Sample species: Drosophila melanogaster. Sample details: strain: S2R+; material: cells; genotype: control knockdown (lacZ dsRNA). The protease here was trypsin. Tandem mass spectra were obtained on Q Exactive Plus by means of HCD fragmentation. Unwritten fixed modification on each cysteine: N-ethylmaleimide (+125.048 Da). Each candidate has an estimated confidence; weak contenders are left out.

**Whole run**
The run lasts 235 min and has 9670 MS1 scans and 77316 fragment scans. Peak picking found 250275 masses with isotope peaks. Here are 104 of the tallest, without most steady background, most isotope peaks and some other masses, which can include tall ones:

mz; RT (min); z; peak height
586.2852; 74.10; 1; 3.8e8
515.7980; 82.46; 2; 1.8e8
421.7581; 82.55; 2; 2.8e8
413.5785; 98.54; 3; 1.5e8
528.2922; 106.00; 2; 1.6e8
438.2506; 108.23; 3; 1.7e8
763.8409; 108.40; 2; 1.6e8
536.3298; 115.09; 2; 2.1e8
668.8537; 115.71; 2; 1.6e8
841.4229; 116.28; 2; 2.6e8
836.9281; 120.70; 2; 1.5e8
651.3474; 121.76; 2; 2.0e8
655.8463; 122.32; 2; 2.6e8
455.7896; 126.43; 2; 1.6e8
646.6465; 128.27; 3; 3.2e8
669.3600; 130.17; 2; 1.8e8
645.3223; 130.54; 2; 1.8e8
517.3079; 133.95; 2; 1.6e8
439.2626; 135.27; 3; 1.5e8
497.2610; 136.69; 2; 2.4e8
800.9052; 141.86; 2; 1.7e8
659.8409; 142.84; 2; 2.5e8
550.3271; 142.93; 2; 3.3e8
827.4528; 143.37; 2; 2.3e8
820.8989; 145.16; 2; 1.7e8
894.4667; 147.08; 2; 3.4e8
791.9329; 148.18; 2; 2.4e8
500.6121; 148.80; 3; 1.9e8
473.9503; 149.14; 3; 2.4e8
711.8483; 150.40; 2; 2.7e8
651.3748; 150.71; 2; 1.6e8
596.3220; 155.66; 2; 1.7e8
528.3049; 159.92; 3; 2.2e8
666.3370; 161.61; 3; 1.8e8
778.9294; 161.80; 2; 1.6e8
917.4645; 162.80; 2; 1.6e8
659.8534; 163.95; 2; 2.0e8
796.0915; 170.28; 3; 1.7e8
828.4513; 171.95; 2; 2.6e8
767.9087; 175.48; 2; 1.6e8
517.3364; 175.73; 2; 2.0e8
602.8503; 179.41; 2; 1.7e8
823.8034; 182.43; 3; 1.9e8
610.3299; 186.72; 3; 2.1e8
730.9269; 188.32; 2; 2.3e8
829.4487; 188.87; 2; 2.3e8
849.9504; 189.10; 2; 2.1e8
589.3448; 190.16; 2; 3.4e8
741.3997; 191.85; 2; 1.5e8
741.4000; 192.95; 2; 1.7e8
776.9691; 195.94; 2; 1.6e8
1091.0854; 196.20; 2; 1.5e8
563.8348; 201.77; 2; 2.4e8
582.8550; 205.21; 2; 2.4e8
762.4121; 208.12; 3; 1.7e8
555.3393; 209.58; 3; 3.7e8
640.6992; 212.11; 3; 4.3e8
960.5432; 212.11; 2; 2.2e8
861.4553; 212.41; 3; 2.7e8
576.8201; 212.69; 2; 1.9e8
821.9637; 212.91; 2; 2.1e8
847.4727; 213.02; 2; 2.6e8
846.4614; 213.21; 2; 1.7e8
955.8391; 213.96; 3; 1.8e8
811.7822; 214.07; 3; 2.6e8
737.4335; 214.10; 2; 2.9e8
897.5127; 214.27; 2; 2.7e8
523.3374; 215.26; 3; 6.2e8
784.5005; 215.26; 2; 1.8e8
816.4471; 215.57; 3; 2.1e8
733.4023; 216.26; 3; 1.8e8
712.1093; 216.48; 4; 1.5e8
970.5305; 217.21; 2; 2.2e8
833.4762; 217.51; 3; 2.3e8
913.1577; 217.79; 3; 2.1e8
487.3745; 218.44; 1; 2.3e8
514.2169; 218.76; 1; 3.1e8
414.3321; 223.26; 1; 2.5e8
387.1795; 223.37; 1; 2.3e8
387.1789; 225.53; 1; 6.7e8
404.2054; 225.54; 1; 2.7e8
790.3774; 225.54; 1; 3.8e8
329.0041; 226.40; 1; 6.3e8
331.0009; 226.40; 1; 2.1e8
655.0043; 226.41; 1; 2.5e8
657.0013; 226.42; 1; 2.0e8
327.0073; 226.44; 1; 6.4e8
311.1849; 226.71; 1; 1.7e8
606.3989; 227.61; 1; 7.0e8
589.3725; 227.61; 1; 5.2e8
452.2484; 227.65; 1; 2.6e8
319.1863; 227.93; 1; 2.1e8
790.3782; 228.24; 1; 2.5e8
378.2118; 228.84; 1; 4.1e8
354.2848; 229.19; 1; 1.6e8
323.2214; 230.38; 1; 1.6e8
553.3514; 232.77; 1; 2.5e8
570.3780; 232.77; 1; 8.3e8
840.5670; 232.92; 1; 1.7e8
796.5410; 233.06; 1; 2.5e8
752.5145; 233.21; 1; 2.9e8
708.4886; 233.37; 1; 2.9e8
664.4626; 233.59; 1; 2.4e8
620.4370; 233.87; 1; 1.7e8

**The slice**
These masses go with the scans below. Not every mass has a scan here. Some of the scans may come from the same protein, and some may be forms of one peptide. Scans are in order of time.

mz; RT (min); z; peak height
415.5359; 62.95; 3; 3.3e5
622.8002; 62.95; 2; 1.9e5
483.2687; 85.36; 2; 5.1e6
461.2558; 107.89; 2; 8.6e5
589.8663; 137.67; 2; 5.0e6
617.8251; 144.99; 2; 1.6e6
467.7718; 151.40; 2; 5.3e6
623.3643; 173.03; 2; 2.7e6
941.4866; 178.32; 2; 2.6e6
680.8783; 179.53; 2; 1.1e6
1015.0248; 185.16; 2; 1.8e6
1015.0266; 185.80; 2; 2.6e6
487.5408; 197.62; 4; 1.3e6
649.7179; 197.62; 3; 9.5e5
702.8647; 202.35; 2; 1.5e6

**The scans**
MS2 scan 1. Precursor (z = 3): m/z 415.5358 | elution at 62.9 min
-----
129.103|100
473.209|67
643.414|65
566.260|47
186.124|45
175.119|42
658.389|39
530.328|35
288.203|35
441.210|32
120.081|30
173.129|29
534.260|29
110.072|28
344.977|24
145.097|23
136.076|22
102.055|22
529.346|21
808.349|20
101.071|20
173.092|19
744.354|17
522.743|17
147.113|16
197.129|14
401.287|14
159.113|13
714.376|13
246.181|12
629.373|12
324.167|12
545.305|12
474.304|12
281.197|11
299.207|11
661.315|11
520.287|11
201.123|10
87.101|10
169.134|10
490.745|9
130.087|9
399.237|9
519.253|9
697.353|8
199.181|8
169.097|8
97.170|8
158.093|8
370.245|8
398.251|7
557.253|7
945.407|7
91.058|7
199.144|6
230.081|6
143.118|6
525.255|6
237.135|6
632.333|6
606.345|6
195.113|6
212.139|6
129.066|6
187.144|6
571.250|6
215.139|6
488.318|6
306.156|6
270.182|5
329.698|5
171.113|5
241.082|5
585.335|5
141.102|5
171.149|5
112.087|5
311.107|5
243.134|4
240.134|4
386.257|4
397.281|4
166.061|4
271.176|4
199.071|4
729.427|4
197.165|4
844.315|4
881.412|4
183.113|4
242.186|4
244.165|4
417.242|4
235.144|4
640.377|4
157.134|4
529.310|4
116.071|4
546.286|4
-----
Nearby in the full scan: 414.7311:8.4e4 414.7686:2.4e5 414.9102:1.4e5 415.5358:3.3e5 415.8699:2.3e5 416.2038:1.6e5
Peaks accounted for: 175.119: y1; 288.203: y2; 417.242: y3; 546.286: y4; 661.315: y5; 808.349: y6; 945.407: y7; 473.209: y7^2+; 522.743: y8^2+; 566.260: y9^2+; 201.123: b2; 158.093: y1-17; 271.176: y2-17; 399.237: y3-18; 744.354: y6-64; 881.412: y7-64; 441.210: y7-64^2+; 490.745: y8-64^2+; 534.260: y9-64^2+; 557.253: y9-18^2+; 183.113: b2-18; 520.287: b5-64; 173.129: a2; 306.156: internal SVH-18; 324.167: internal SVH; 102.055: immonium E; 110.072: immonium H; 112.087: immonium R-17
Matches:
1) LSVHM(ox)DEELR, 99%
Further peaks fit a co-eluting peptide: KIQSQEIQIR [z=3] - 242.186: b2; 370.245: b3; 529.346: y4; 585.335: b5; 658.389: y5; 714.376: b6

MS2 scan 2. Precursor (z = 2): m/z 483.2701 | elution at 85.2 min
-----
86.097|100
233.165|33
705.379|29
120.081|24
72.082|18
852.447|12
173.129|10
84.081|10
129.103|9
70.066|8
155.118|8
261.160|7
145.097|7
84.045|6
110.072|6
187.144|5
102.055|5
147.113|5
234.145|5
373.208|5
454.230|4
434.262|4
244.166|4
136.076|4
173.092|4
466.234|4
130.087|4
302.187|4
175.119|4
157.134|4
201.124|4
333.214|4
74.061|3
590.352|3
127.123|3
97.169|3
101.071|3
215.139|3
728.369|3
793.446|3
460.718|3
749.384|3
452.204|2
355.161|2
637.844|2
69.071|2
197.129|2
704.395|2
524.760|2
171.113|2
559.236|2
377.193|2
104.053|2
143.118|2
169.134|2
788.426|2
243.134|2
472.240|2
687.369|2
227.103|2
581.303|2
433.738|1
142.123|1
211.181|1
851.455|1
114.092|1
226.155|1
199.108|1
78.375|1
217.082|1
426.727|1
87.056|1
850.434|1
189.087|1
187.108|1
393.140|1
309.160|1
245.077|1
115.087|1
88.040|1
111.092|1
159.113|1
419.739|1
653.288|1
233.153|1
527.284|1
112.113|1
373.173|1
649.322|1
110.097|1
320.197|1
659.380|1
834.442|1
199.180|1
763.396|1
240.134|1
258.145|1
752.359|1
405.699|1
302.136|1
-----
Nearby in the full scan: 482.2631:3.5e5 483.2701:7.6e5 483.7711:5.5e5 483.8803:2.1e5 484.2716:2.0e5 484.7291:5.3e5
Peaks accounted for: 147.113: y1; 234.145: y2; 333.214: y3; 793.446: y7; 173.092: b2; 302.136: b3; 373.173: b4; 129.103: y1-18; 130.087: y1-17; 215.139: y4-17^2+; 355.161: b4-18; 74.061: a1; 145.097: a2; 72.082: immonium V; 84.045: immonium E-18; 84.081: immonium K-17; 86.097: immonium L/I; 102.055: immonium E; 120.081: immonium F
Matches:
1) TAEAFIVSK, 65%

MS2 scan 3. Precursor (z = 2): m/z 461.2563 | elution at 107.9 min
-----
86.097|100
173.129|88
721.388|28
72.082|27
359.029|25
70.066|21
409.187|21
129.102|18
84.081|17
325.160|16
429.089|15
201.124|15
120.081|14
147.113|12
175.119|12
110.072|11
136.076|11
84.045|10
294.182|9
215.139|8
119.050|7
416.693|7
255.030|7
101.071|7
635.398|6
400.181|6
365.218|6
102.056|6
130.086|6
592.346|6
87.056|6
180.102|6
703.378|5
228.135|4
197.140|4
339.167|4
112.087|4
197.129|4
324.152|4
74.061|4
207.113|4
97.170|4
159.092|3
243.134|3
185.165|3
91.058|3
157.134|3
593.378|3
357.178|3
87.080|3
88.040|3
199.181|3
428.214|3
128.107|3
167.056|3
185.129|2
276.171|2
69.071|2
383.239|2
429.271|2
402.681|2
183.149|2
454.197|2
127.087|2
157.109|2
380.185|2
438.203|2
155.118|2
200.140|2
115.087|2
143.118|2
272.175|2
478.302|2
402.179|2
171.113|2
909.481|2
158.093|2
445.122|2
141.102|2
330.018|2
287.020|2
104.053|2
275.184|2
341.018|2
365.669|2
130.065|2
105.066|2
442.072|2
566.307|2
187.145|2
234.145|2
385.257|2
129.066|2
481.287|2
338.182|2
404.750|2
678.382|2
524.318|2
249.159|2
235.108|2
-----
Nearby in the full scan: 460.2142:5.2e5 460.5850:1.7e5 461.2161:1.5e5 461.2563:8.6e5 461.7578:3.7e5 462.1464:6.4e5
Peaks accounted for: 147.113: y1; 294.182: y2; 365.218: y3; 478.302: y4; 592.346: y5; 721.388: y6; 201.124: b2; 129.102: y1-18; 130.086: y1-17; 276.171: y2-18; 703.378: y6-18; 173.129: a2; 157.134: internal LA-28; 185.129: internal LA; 200.140: internal NL-28; 215.139: internal IE-28; 228.135: internal NL; 243.134: internal IE; 339.167: internal IEN-18; 357.178: internal IEN; 428.214: internal ENLA; 84.045: immonium E-18; 84.081: immonium K-17; 86.097: immonium L/I; 87.056: immonium N; 102.056: immonium E; 120.081: immonium F
Matches:
1) SIENLAFK, 99%

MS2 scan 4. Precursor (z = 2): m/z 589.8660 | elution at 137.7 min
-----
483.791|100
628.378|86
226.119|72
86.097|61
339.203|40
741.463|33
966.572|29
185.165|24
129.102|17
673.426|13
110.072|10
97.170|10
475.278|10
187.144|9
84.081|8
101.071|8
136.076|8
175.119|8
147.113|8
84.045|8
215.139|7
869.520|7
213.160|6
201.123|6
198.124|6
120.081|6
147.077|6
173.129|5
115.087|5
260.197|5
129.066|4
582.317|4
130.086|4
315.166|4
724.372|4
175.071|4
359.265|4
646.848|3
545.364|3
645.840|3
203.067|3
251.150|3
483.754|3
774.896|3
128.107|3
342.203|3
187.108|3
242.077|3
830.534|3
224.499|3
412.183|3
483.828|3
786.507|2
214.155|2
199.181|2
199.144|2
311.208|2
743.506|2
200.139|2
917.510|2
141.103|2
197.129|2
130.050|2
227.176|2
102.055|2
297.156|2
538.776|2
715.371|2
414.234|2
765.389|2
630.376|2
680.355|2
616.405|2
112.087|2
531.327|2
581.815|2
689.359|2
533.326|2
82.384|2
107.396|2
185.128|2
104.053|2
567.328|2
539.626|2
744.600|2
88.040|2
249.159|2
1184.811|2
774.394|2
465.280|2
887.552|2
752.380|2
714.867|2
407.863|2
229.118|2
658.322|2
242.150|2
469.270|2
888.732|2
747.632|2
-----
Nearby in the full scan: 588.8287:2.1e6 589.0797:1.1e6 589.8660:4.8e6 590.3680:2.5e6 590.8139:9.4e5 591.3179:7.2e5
Peaks accounted for: 175.119: y1; 531.327: y5; 628.378: y6; 741.463: y7; 869.520: y8; 966.572: y9; 483.791: y9^2+; 533.326: y10^2+; 213.160: b2; 475.278: y9-17^2+; 185.165: a2; 187.108: internal SV; 197.129: internal VP; 198.124: internal PQ-28; 214.155: internal QI-28; 226.119: internal PQ; 242.150: internal QI; 339.203: internal PQI; 84.045: immonium Q-17; 86.097: immonium L/I; 101.071: immonium Q; 112.087: immonium R-17
Matches:
1) LVPQIPSVAVR, 99%
Further peaks fit a co-eluting peptide: TLLHSLRDPEQSSTIGASVVLK [z=4] - 147.113: y1; 215.139: b2; 260.197: y2; 359.265: y3; 465.280: b4; 545.364: y5; 616.405: y6; 673.426: y7; 786.507: y8; 887.552: y9

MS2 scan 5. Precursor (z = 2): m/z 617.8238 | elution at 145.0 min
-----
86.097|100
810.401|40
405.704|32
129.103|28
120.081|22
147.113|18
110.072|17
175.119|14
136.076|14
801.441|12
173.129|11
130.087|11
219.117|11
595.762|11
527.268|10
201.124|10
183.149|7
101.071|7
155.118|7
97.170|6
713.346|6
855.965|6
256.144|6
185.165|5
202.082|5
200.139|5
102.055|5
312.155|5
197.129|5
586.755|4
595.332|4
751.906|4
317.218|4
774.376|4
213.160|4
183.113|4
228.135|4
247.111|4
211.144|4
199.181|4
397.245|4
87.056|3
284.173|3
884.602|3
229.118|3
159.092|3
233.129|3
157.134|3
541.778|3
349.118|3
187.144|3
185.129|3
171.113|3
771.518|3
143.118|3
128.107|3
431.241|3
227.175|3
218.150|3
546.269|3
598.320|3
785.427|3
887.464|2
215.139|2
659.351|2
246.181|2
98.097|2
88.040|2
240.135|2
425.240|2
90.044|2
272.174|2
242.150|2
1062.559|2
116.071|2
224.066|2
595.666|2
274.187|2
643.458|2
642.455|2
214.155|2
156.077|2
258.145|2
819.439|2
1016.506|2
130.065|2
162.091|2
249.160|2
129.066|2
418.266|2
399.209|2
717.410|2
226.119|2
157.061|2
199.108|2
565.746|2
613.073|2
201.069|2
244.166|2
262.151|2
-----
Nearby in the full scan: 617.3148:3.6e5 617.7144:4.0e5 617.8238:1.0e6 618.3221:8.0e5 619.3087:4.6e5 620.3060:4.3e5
Peaks accounted for: 175.119: y1; 262.151: y2; 399.209: y3; 527.268: y5; 713.346: y6; 810.401: y7; 405.704: y7^2+; 312.155: b3; 425.240: b4; 397.245: a4; 86.097: immonium L/I; 101.071: immonium Q; 110.072: immonium H; 159.092: immonium W
Matches:
1) (pyro)-QSLLPWGAHSR, 40%

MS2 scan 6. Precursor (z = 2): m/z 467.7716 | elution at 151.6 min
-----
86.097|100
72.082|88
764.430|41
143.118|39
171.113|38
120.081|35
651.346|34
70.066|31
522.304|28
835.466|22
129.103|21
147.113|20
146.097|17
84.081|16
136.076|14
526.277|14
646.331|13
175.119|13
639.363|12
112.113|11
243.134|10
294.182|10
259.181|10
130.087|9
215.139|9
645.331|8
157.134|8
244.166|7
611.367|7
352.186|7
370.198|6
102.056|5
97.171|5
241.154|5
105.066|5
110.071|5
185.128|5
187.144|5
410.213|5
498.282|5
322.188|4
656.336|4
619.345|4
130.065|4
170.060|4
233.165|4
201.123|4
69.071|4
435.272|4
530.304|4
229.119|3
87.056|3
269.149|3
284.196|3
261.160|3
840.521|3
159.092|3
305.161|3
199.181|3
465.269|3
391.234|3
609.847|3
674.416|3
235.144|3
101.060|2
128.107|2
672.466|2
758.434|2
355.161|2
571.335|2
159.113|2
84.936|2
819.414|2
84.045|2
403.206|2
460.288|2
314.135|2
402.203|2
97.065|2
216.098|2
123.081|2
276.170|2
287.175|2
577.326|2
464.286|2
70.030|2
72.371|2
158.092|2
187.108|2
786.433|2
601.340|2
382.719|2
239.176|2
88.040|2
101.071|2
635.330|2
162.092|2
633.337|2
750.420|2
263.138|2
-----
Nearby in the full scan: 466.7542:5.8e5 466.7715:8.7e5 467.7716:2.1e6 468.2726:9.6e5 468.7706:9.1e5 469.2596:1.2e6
Peaks accounted for: 175.119: y1; 322.188: y2; 435.272: y3; 522.304: y4; 651.346: y5; 764.430: y6; 382.719: y6^2+; 835.466: y7; 171.113: b2; 284.196: b3; 158.092: y1-17; 305.161: y2-17; 633.337: y5-18; 143.118: a2; 157.134: internal AL-28; 185.128: internal AL; 201.123: internal SL; 215.139: internal LE-28; 233.165: internal LF-28; 243.134: internal LE; 261.160: internal LF; 72.082: immonium V; 84.045: immonium E-18; 86.097: immonium L/I; 102.056: immonium E; 120.081: immonium F
Matches:
1) VALESLFR, 99%

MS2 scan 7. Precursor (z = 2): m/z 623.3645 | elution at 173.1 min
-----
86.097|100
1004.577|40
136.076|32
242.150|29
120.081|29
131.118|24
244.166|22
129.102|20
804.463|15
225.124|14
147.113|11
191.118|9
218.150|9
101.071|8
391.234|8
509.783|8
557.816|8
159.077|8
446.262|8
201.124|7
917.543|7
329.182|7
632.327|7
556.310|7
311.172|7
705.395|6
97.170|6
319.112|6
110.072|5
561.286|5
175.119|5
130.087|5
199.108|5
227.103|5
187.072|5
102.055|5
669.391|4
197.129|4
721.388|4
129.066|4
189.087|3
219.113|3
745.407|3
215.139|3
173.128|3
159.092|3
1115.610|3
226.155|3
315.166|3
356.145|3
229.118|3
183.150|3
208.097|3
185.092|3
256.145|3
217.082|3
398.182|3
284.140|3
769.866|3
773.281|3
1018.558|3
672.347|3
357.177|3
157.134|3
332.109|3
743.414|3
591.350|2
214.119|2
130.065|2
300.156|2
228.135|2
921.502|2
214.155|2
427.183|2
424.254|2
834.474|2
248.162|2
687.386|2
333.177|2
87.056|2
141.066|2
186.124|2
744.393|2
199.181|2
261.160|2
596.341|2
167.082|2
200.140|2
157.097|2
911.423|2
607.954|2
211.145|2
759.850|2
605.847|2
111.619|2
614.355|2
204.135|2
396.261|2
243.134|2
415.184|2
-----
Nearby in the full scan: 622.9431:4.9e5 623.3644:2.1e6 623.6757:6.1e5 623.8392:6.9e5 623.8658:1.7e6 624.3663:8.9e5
Peaks accounted for: 147.113: y1; 244.166: y2; 391.234: y3; 591.350: y5; 705.395: y6; 804.463: y7; 917.543: y8; 1004.577: y9; 242.150: b2; 329.182: b3; 129.102: y1-18; 130.087: y1-17; 226.155: y2-18; 687.386: y6-18; 1115.610: y10-17; 557.816: y10-18^2+; 225.124: b2-17; 311.172: b3-18; 424.254: b4-18; 214.155: a2; 614.355: precursor-18^2+; 173.128: internal SI-28; 186.124: internal VN-28; 201.124: internal SI; 214.119: internal VN; 261.160: internal LF; 315.166: internal NSL; 86.097: immonium L/I; 87.056: immonium N; 101.071: immonium Q; 120.081: immonium F
Matches:
1) LQSIVNSLFPK, 99%

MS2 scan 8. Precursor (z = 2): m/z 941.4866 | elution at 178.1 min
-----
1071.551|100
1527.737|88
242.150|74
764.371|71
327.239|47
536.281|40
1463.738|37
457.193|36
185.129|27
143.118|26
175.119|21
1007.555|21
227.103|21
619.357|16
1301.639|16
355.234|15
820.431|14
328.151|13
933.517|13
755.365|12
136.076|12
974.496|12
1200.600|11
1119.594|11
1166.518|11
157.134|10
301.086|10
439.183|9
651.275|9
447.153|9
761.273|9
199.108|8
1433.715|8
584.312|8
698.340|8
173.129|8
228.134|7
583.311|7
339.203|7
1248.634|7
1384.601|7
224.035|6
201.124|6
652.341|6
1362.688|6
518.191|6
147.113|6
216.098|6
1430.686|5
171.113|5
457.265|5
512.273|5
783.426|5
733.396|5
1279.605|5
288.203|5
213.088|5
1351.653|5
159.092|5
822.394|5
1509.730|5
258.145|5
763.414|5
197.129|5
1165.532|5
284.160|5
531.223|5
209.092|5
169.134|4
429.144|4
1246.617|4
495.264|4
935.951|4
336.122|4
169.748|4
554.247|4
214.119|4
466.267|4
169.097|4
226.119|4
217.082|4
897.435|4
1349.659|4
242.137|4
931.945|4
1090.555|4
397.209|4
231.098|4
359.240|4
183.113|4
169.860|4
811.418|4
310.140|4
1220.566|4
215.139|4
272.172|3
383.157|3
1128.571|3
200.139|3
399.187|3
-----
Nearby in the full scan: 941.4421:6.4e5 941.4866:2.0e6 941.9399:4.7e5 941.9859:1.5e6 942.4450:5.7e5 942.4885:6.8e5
Peaks accounted for: 175.119: y1; 651.275: y5; 974.496: y8; 1071.551: y9; 536.281: y9^2+; 1200.600: y10; 1301.639: y11; 1430.686: y12; 1527.737: y13; 185.129: b2; 242.150: b3; 355.234: b4; 811.418: b8; 1007.555: y9-64; 1463.738: y13-64; 1509.730: y13-18; 755.365: y13-18^2+; 157.134: a2; 327.239: a4; 783.426: a8; 143.118: internal LG-28; 171.113: internal LG; 199.108: internal PE-28; 209.092: internal PE-18; 213.088: internal ET-18; 227.103: internal PE; 231.098: internal ET; 310.140: internal PET-18; 328.151: internal PET; 397.209: internal GIPE; 457.193: internal PETE; 554.247: internal PETEP
Matches:
1) ALGIPETEPPLIDVM(ox)DR, 99%

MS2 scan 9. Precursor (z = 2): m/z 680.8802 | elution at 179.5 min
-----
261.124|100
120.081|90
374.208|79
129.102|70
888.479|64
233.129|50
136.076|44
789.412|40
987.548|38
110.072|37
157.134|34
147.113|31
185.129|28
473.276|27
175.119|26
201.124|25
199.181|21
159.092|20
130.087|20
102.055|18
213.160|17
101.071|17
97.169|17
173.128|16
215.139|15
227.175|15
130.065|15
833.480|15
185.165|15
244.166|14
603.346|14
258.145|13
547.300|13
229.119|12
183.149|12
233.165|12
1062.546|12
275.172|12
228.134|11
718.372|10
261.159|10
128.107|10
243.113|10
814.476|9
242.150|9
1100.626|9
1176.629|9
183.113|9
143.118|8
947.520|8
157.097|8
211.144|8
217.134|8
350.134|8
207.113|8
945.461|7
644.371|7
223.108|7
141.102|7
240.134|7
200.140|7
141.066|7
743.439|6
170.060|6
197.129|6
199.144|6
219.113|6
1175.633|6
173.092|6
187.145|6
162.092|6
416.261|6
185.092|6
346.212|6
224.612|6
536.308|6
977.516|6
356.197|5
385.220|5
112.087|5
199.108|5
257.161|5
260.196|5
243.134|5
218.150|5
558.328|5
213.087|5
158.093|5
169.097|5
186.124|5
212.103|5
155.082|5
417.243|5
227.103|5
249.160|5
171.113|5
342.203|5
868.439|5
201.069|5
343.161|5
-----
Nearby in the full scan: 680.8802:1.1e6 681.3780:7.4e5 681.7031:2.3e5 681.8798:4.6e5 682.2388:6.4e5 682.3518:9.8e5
Peaks accounted for: 147.113: y1; 275.172: y2; 603.346: y5; 718.372: y6; 789.412: y7; 888.479: y8; 987.548: y9; 1100.626: y10; 261.124: b2; 374.208: b3; 473.276: b4; 129.102: y1-18; 130.087: y1-17; 257.161: y2-18; 258.145: y2-17; 385.220: y3-18; 243.113: b2-18; 356.197: b3-18; 233.129: a2; 346.212: a3; 143.118: internal VA-28; 171.113: internal VA; 173.128: internal SL-28; 183.113: internal SL-18; 185.165: internal LV-28; 199.144: internal VV; 201.124: internal SL; 213.160: internal LV; 233.165: internal FL-28; 242.150: internal LQ; 261.159: internal FL; 101.071: immonium Q; 120.081: immonium F
Matches:
1) (ac)-AFLVVADSLQQK, 80%

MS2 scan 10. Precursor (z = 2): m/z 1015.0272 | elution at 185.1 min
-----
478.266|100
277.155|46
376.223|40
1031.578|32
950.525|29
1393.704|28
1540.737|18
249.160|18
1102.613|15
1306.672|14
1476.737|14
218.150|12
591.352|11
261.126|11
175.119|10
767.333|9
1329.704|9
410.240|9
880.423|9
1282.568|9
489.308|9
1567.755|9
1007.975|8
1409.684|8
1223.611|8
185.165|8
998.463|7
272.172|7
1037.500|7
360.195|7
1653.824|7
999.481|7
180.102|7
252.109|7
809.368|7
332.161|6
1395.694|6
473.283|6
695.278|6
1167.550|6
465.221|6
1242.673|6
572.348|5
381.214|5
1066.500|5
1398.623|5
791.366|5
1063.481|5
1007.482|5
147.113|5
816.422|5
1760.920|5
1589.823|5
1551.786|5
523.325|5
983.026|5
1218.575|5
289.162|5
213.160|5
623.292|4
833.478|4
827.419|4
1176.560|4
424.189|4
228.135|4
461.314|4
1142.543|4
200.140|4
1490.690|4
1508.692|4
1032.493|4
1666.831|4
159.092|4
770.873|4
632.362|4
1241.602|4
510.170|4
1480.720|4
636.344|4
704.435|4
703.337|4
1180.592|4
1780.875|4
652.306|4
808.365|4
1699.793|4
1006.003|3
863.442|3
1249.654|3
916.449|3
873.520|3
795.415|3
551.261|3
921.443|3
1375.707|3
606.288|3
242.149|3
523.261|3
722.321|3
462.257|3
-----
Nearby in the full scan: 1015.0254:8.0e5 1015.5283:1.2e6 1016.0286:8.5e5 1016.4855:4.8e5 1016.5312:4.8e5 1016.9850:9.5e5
Peaks accounted for: 147.113: y1; 218.150: y2; 381.214: y3; 478.266: y4; 591.352: y5; 704.435: y6; 833.478: y7; 1031.578: y9; 1102.613: y10; 1249.654: y11; 1306.672: y12; 1393.704: y13; 1540.737: y14; 770.873: y14^2+; 1653.824: y15; 827.419: y15^2+; 277.155: b2; 376.223: b3; 489.308: b4; 636.344: b5; 998.463: b9; 1551.786: b14; 200.140: y2-18; 1242.673: y12-64; 1329.704: y13-64; 1476.737: y14-64; 1589.823: y15-64; 795.415: y15-64^2+; 572.348: b5-64; 249.160: a2; 461.314: a4; 983.026: precursor-64^2+; 185.165: internal LV-28; 213.160: internal LV; 261.126: internal IM(ox); 332.161: internal PYA; 360.195: internal VIM(ox); 473.283: internal LVIM(ox)
Matches:
1) YLVIM(ox)SGM(ox)APTELLPYAK, 99%

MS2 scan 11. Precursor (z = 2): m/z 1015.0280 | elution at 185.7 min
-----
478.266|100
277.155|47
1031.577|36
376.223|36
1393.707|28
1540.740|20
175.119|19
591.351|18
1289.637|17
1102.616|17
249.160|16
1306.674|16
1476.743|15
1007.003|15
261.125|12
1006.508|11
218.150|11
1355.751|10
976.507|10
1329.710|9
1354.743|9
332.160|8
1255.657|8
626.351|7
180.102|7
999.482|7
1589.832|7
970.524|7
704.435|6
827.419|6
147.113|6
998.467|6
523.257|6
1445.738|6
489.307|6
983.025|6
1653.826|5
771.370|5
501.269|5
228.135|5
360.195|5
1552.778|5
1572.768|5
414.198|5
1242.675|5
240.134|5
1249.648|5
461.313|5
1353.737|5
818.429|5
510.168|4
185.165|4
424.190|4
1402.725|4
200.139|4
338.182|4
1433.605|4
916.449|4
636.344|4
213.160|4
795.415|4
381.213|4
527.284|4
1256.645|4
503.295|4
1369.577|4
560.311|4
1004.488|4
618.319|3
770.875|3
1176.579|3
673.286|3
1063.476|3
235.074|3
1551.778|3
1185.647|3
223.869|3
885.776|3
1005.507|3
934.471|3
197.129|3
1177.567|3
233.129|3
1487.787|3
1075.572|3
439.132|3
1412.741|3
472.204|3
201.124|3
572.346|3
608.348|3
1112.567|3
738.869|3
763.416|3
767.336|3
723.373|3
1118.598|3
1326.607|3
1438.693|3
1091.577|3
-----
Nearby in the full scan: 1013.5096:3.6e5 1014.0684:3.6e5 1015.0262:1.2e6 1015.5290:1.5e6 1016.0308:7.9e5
The same precursor as scan 10. Recurring here: that scan's y10, y11, y12, y13, y14, y14^2+, y15 and y15^2+.
Peaks accounted for: 147.113: y1; 218.150: y2; 381.213: y3; 478.266: y4; 591.351: y5; 704.435: y6; 1031.577: y9; 1102.616: y10; 1249.648: y11; 1306.674: y12; 1393.707: y13; 1540.740: y14; 770.875: y14^2+; 1653.826: y15; 827.419: y15^2+; 277.155: b2; 376.223: b3; 489.307: b4; 636.344: b5; 723.373: b6; 998.467: b9; 1438.693: b13; 1551.778: b14; 200.139: y2-18; 201.124: y2-17; 1185.647: y11-64; 1242.675: y12-64; 1289.637: y12-17; 1329.710: y13-64; 1476.743: y14-64; 1589.832: y15-64; 795.415: y15-64^2+; 572.346: b5-64; 934.471: b9-64; 1487.787: b14-64; 249.160: a2; 461.313: a4; 608.348: a5; 983.025: precursor-64^2+; 1006.508: precursor-17^2+; 185.165: internal LV-28; 213.160: internal LV; 235.074: internal M(ox)S; 261.125: internal IM(ox); 332.160: internal PYA; 360.195: internal VIM(ox); 439.132: internal M(ox)SGM(ox); 771.370: y14^2+ iso1; 1007.003: precursor-17^2+ iso1; 1552.778: b14 iso1
Matches:
1) YLVIM(ox)SGM(ox)APTELLPYAK, 90%
Further peaks fit a co-eluting peptide: NLADIVIPQEYGLTPQEK [z=2] - 228.135: b2; 414.198: b4; 501.269: y4; 527.284: b5; 626.351: b6; 1402.725: y12

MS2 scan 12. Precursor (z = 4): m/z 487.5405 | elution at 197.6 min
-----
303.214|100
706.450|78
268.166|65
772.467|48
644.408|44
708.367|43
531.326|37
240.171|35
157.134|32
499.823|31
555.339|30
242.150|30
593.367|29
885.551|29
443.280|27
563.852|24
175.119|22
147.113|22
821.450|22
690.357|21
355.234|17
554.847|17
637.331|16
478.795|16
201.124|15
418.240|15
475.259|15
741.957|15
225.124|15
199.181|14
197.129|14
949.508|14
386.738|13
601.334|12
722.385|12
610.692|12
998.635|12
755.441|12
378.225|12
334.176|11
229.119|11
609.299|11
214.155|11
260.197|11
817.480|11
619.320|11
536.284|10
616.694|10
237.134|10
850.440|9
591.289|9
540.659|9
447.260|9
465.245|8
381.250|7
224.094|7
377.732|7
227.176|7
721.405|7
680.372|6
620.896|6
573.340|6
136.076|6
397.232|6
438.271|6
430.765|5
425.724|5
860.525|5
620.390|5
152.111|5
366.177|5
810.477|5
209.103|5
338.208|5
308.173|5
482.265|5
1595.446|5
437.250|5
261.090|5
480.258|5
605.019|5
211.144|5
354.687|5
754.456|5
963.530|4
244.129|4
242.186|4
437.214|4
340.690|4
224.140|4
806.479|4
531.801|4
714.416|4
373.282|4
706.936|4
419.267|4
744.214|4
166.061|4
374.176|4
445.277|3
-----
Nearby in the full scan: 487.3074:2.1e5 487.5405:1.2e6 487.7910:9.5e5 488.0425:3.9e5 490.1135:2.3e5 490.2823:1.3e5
Peaks accounted for: 175.119: y1; 303.214: y2; 152.111: y2^2+; 418.240: y3; 531.326: y4; 644.408: y5; 772.467: y6; 386.738: y6^2+; 885.551: y7; 443.280: y7^2+; 998.635: y8; 499.823: y8^2+; 563.852: y9^2+; 620.390: y10^2+; 741.957: y13^2+; 810.477: y14^2+; 540.659: y14^3+; 616.694: y16^3+; 229.119: b2; 465.245: b4; 536.284: b5; 637.331: b6; 708.367: b7; 354.687: b7^2+; 821.450: b8; 949.508: b9; 475.259: b9^2+; 531.801: b10^2+; 754.456: y6-18; 755.441: y6-17; 377.732: y6-18^2+; 378.225: y6-17^2+; 554.847: y9-18^2+; 555.339: y9-17^2+; 619.320: b6-18; 690.357: b7-18; 201.124: a2; 437.250: a4; 680.372: a7; 199.181: internal LL-28; 209.103: internal HA; 214.155: internal LQ-28; 227.176: internal LL; 237.134: internal VH; 242.150: internal LQ; 244.129: internal DK; 308.173: internal VHA; 355.234: internal LQL; 366.177: internal EVH; 437.214: internal EVHA; 620.896: y10^2+ iso1
Matches:
1) VEVHATALQLLQILDKR, 99%

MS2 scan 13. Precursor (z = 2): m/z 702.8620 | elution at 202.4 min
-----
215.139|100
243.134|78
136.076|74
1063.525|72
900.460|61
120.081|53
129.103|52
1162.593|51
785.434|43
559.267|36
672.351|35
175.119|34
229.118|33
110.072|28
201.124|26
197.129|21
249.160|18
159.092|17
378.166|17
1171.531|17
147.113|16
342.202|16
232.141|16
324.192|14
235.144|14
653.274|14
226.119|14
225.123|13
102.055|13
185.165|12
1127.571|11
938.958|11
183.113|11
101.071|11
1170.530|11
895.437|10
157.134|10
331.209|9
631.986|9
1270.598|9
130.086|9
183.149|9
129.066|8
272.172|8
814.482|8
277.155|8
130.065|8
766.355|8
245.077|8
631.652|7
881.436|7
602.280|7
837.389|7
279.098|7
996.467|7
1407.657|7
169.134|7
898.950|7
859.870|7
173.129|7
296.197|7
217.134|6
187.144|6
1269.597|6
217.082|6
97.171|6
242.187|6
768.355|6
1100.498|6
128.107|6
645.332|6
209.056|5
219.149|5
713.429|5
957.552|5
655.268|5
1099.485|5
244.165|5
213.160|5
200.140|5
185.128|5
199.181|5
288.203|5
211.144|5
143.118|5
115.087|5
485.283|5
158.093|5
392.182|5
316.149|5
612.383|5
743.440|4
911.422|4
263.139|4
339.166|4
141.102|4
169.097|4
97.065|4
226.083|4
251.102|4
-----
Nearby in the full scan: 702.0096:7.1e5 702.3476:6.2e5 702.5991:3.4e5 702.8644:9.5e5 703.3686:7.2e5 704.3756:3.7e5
Peaks accounted for: 175.119: y1; 232.141: y2; 331.209: y3; 559.267: y4; 672.351: y5; 785.434: y6; 900.460: y7; 1063.525: y8; 1162.593: y9; 243.134: b2; 342.202: b3; 158.093: y1-17; 225.123: b2-18; 324.192: b3-18; 602.280: b5-18; 102.055: a1; 215.139: a2; 185.165: internal IV-28; 201.124: internal DL-28; 213.160: internal IV; 229.118: internal DL; 235.144: internal VY-28; 251.102: internal YD-28; 263.139: internal VY; 279.098: internal YD; 378.166: internal VYD; 392.182: internal YDL; 136.076: immonium Y
Matches:
1) EIVYDLLCVGR, 99%

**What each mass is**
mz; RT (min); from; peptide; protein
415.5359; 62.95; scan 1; LSVHM(ox)DEELR; fry
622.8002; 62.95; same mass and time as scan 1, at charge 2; LSVHM(ox)DEELR; fry
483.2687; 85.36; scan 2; TAEAFIVSK (uncertain); a variant or close relative of fry, if the peptide is right
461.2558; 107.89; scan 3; SIENLAFK; fry
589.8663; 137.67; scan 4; LVPQIPSVAVR; fry
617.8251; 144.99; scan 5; (pyro)-QSLLPWGAHSR (only a guess); fry, if the peptide is right
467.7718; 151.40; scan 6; VALESLFR; fry
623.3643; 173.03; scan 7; LQSIVNSLFPK; fry
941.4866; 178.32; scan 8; ALGIPETEPPLIDVM(ox)DR; fry
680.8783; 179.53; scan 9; (ac)-AFLVVADSLQQK (uncertain); fry, if the peptide is right
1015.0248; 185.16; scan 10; YLVIM(ox)SGM(ox)APTELLPYAK; fry
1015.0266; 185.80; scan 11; YLVIM(ox)SGM(ox)APTELLPYAK; fry
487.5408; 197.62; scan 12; VEVHATALQLLQILDKR; fry
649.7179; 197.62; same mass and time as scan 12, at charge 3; VEVHATALQLLQILDKR; fry
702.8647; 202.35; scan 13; EIVYDLLCVGR; fry

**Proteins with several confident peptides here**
- Scans 1, 3, 4, 6, 7, 8, 10, 11, 12 and 13: 9 peptides of Protein furry (fry, Q9VT28). These scans cover residues 422-429, 627-634, 655-665, 698-708, 858-867, 1065-1081, 1247-1257, 1592-1608 and 1771-1788 of its 3479 residues. Scans 2, 5 and 9 may belong here too.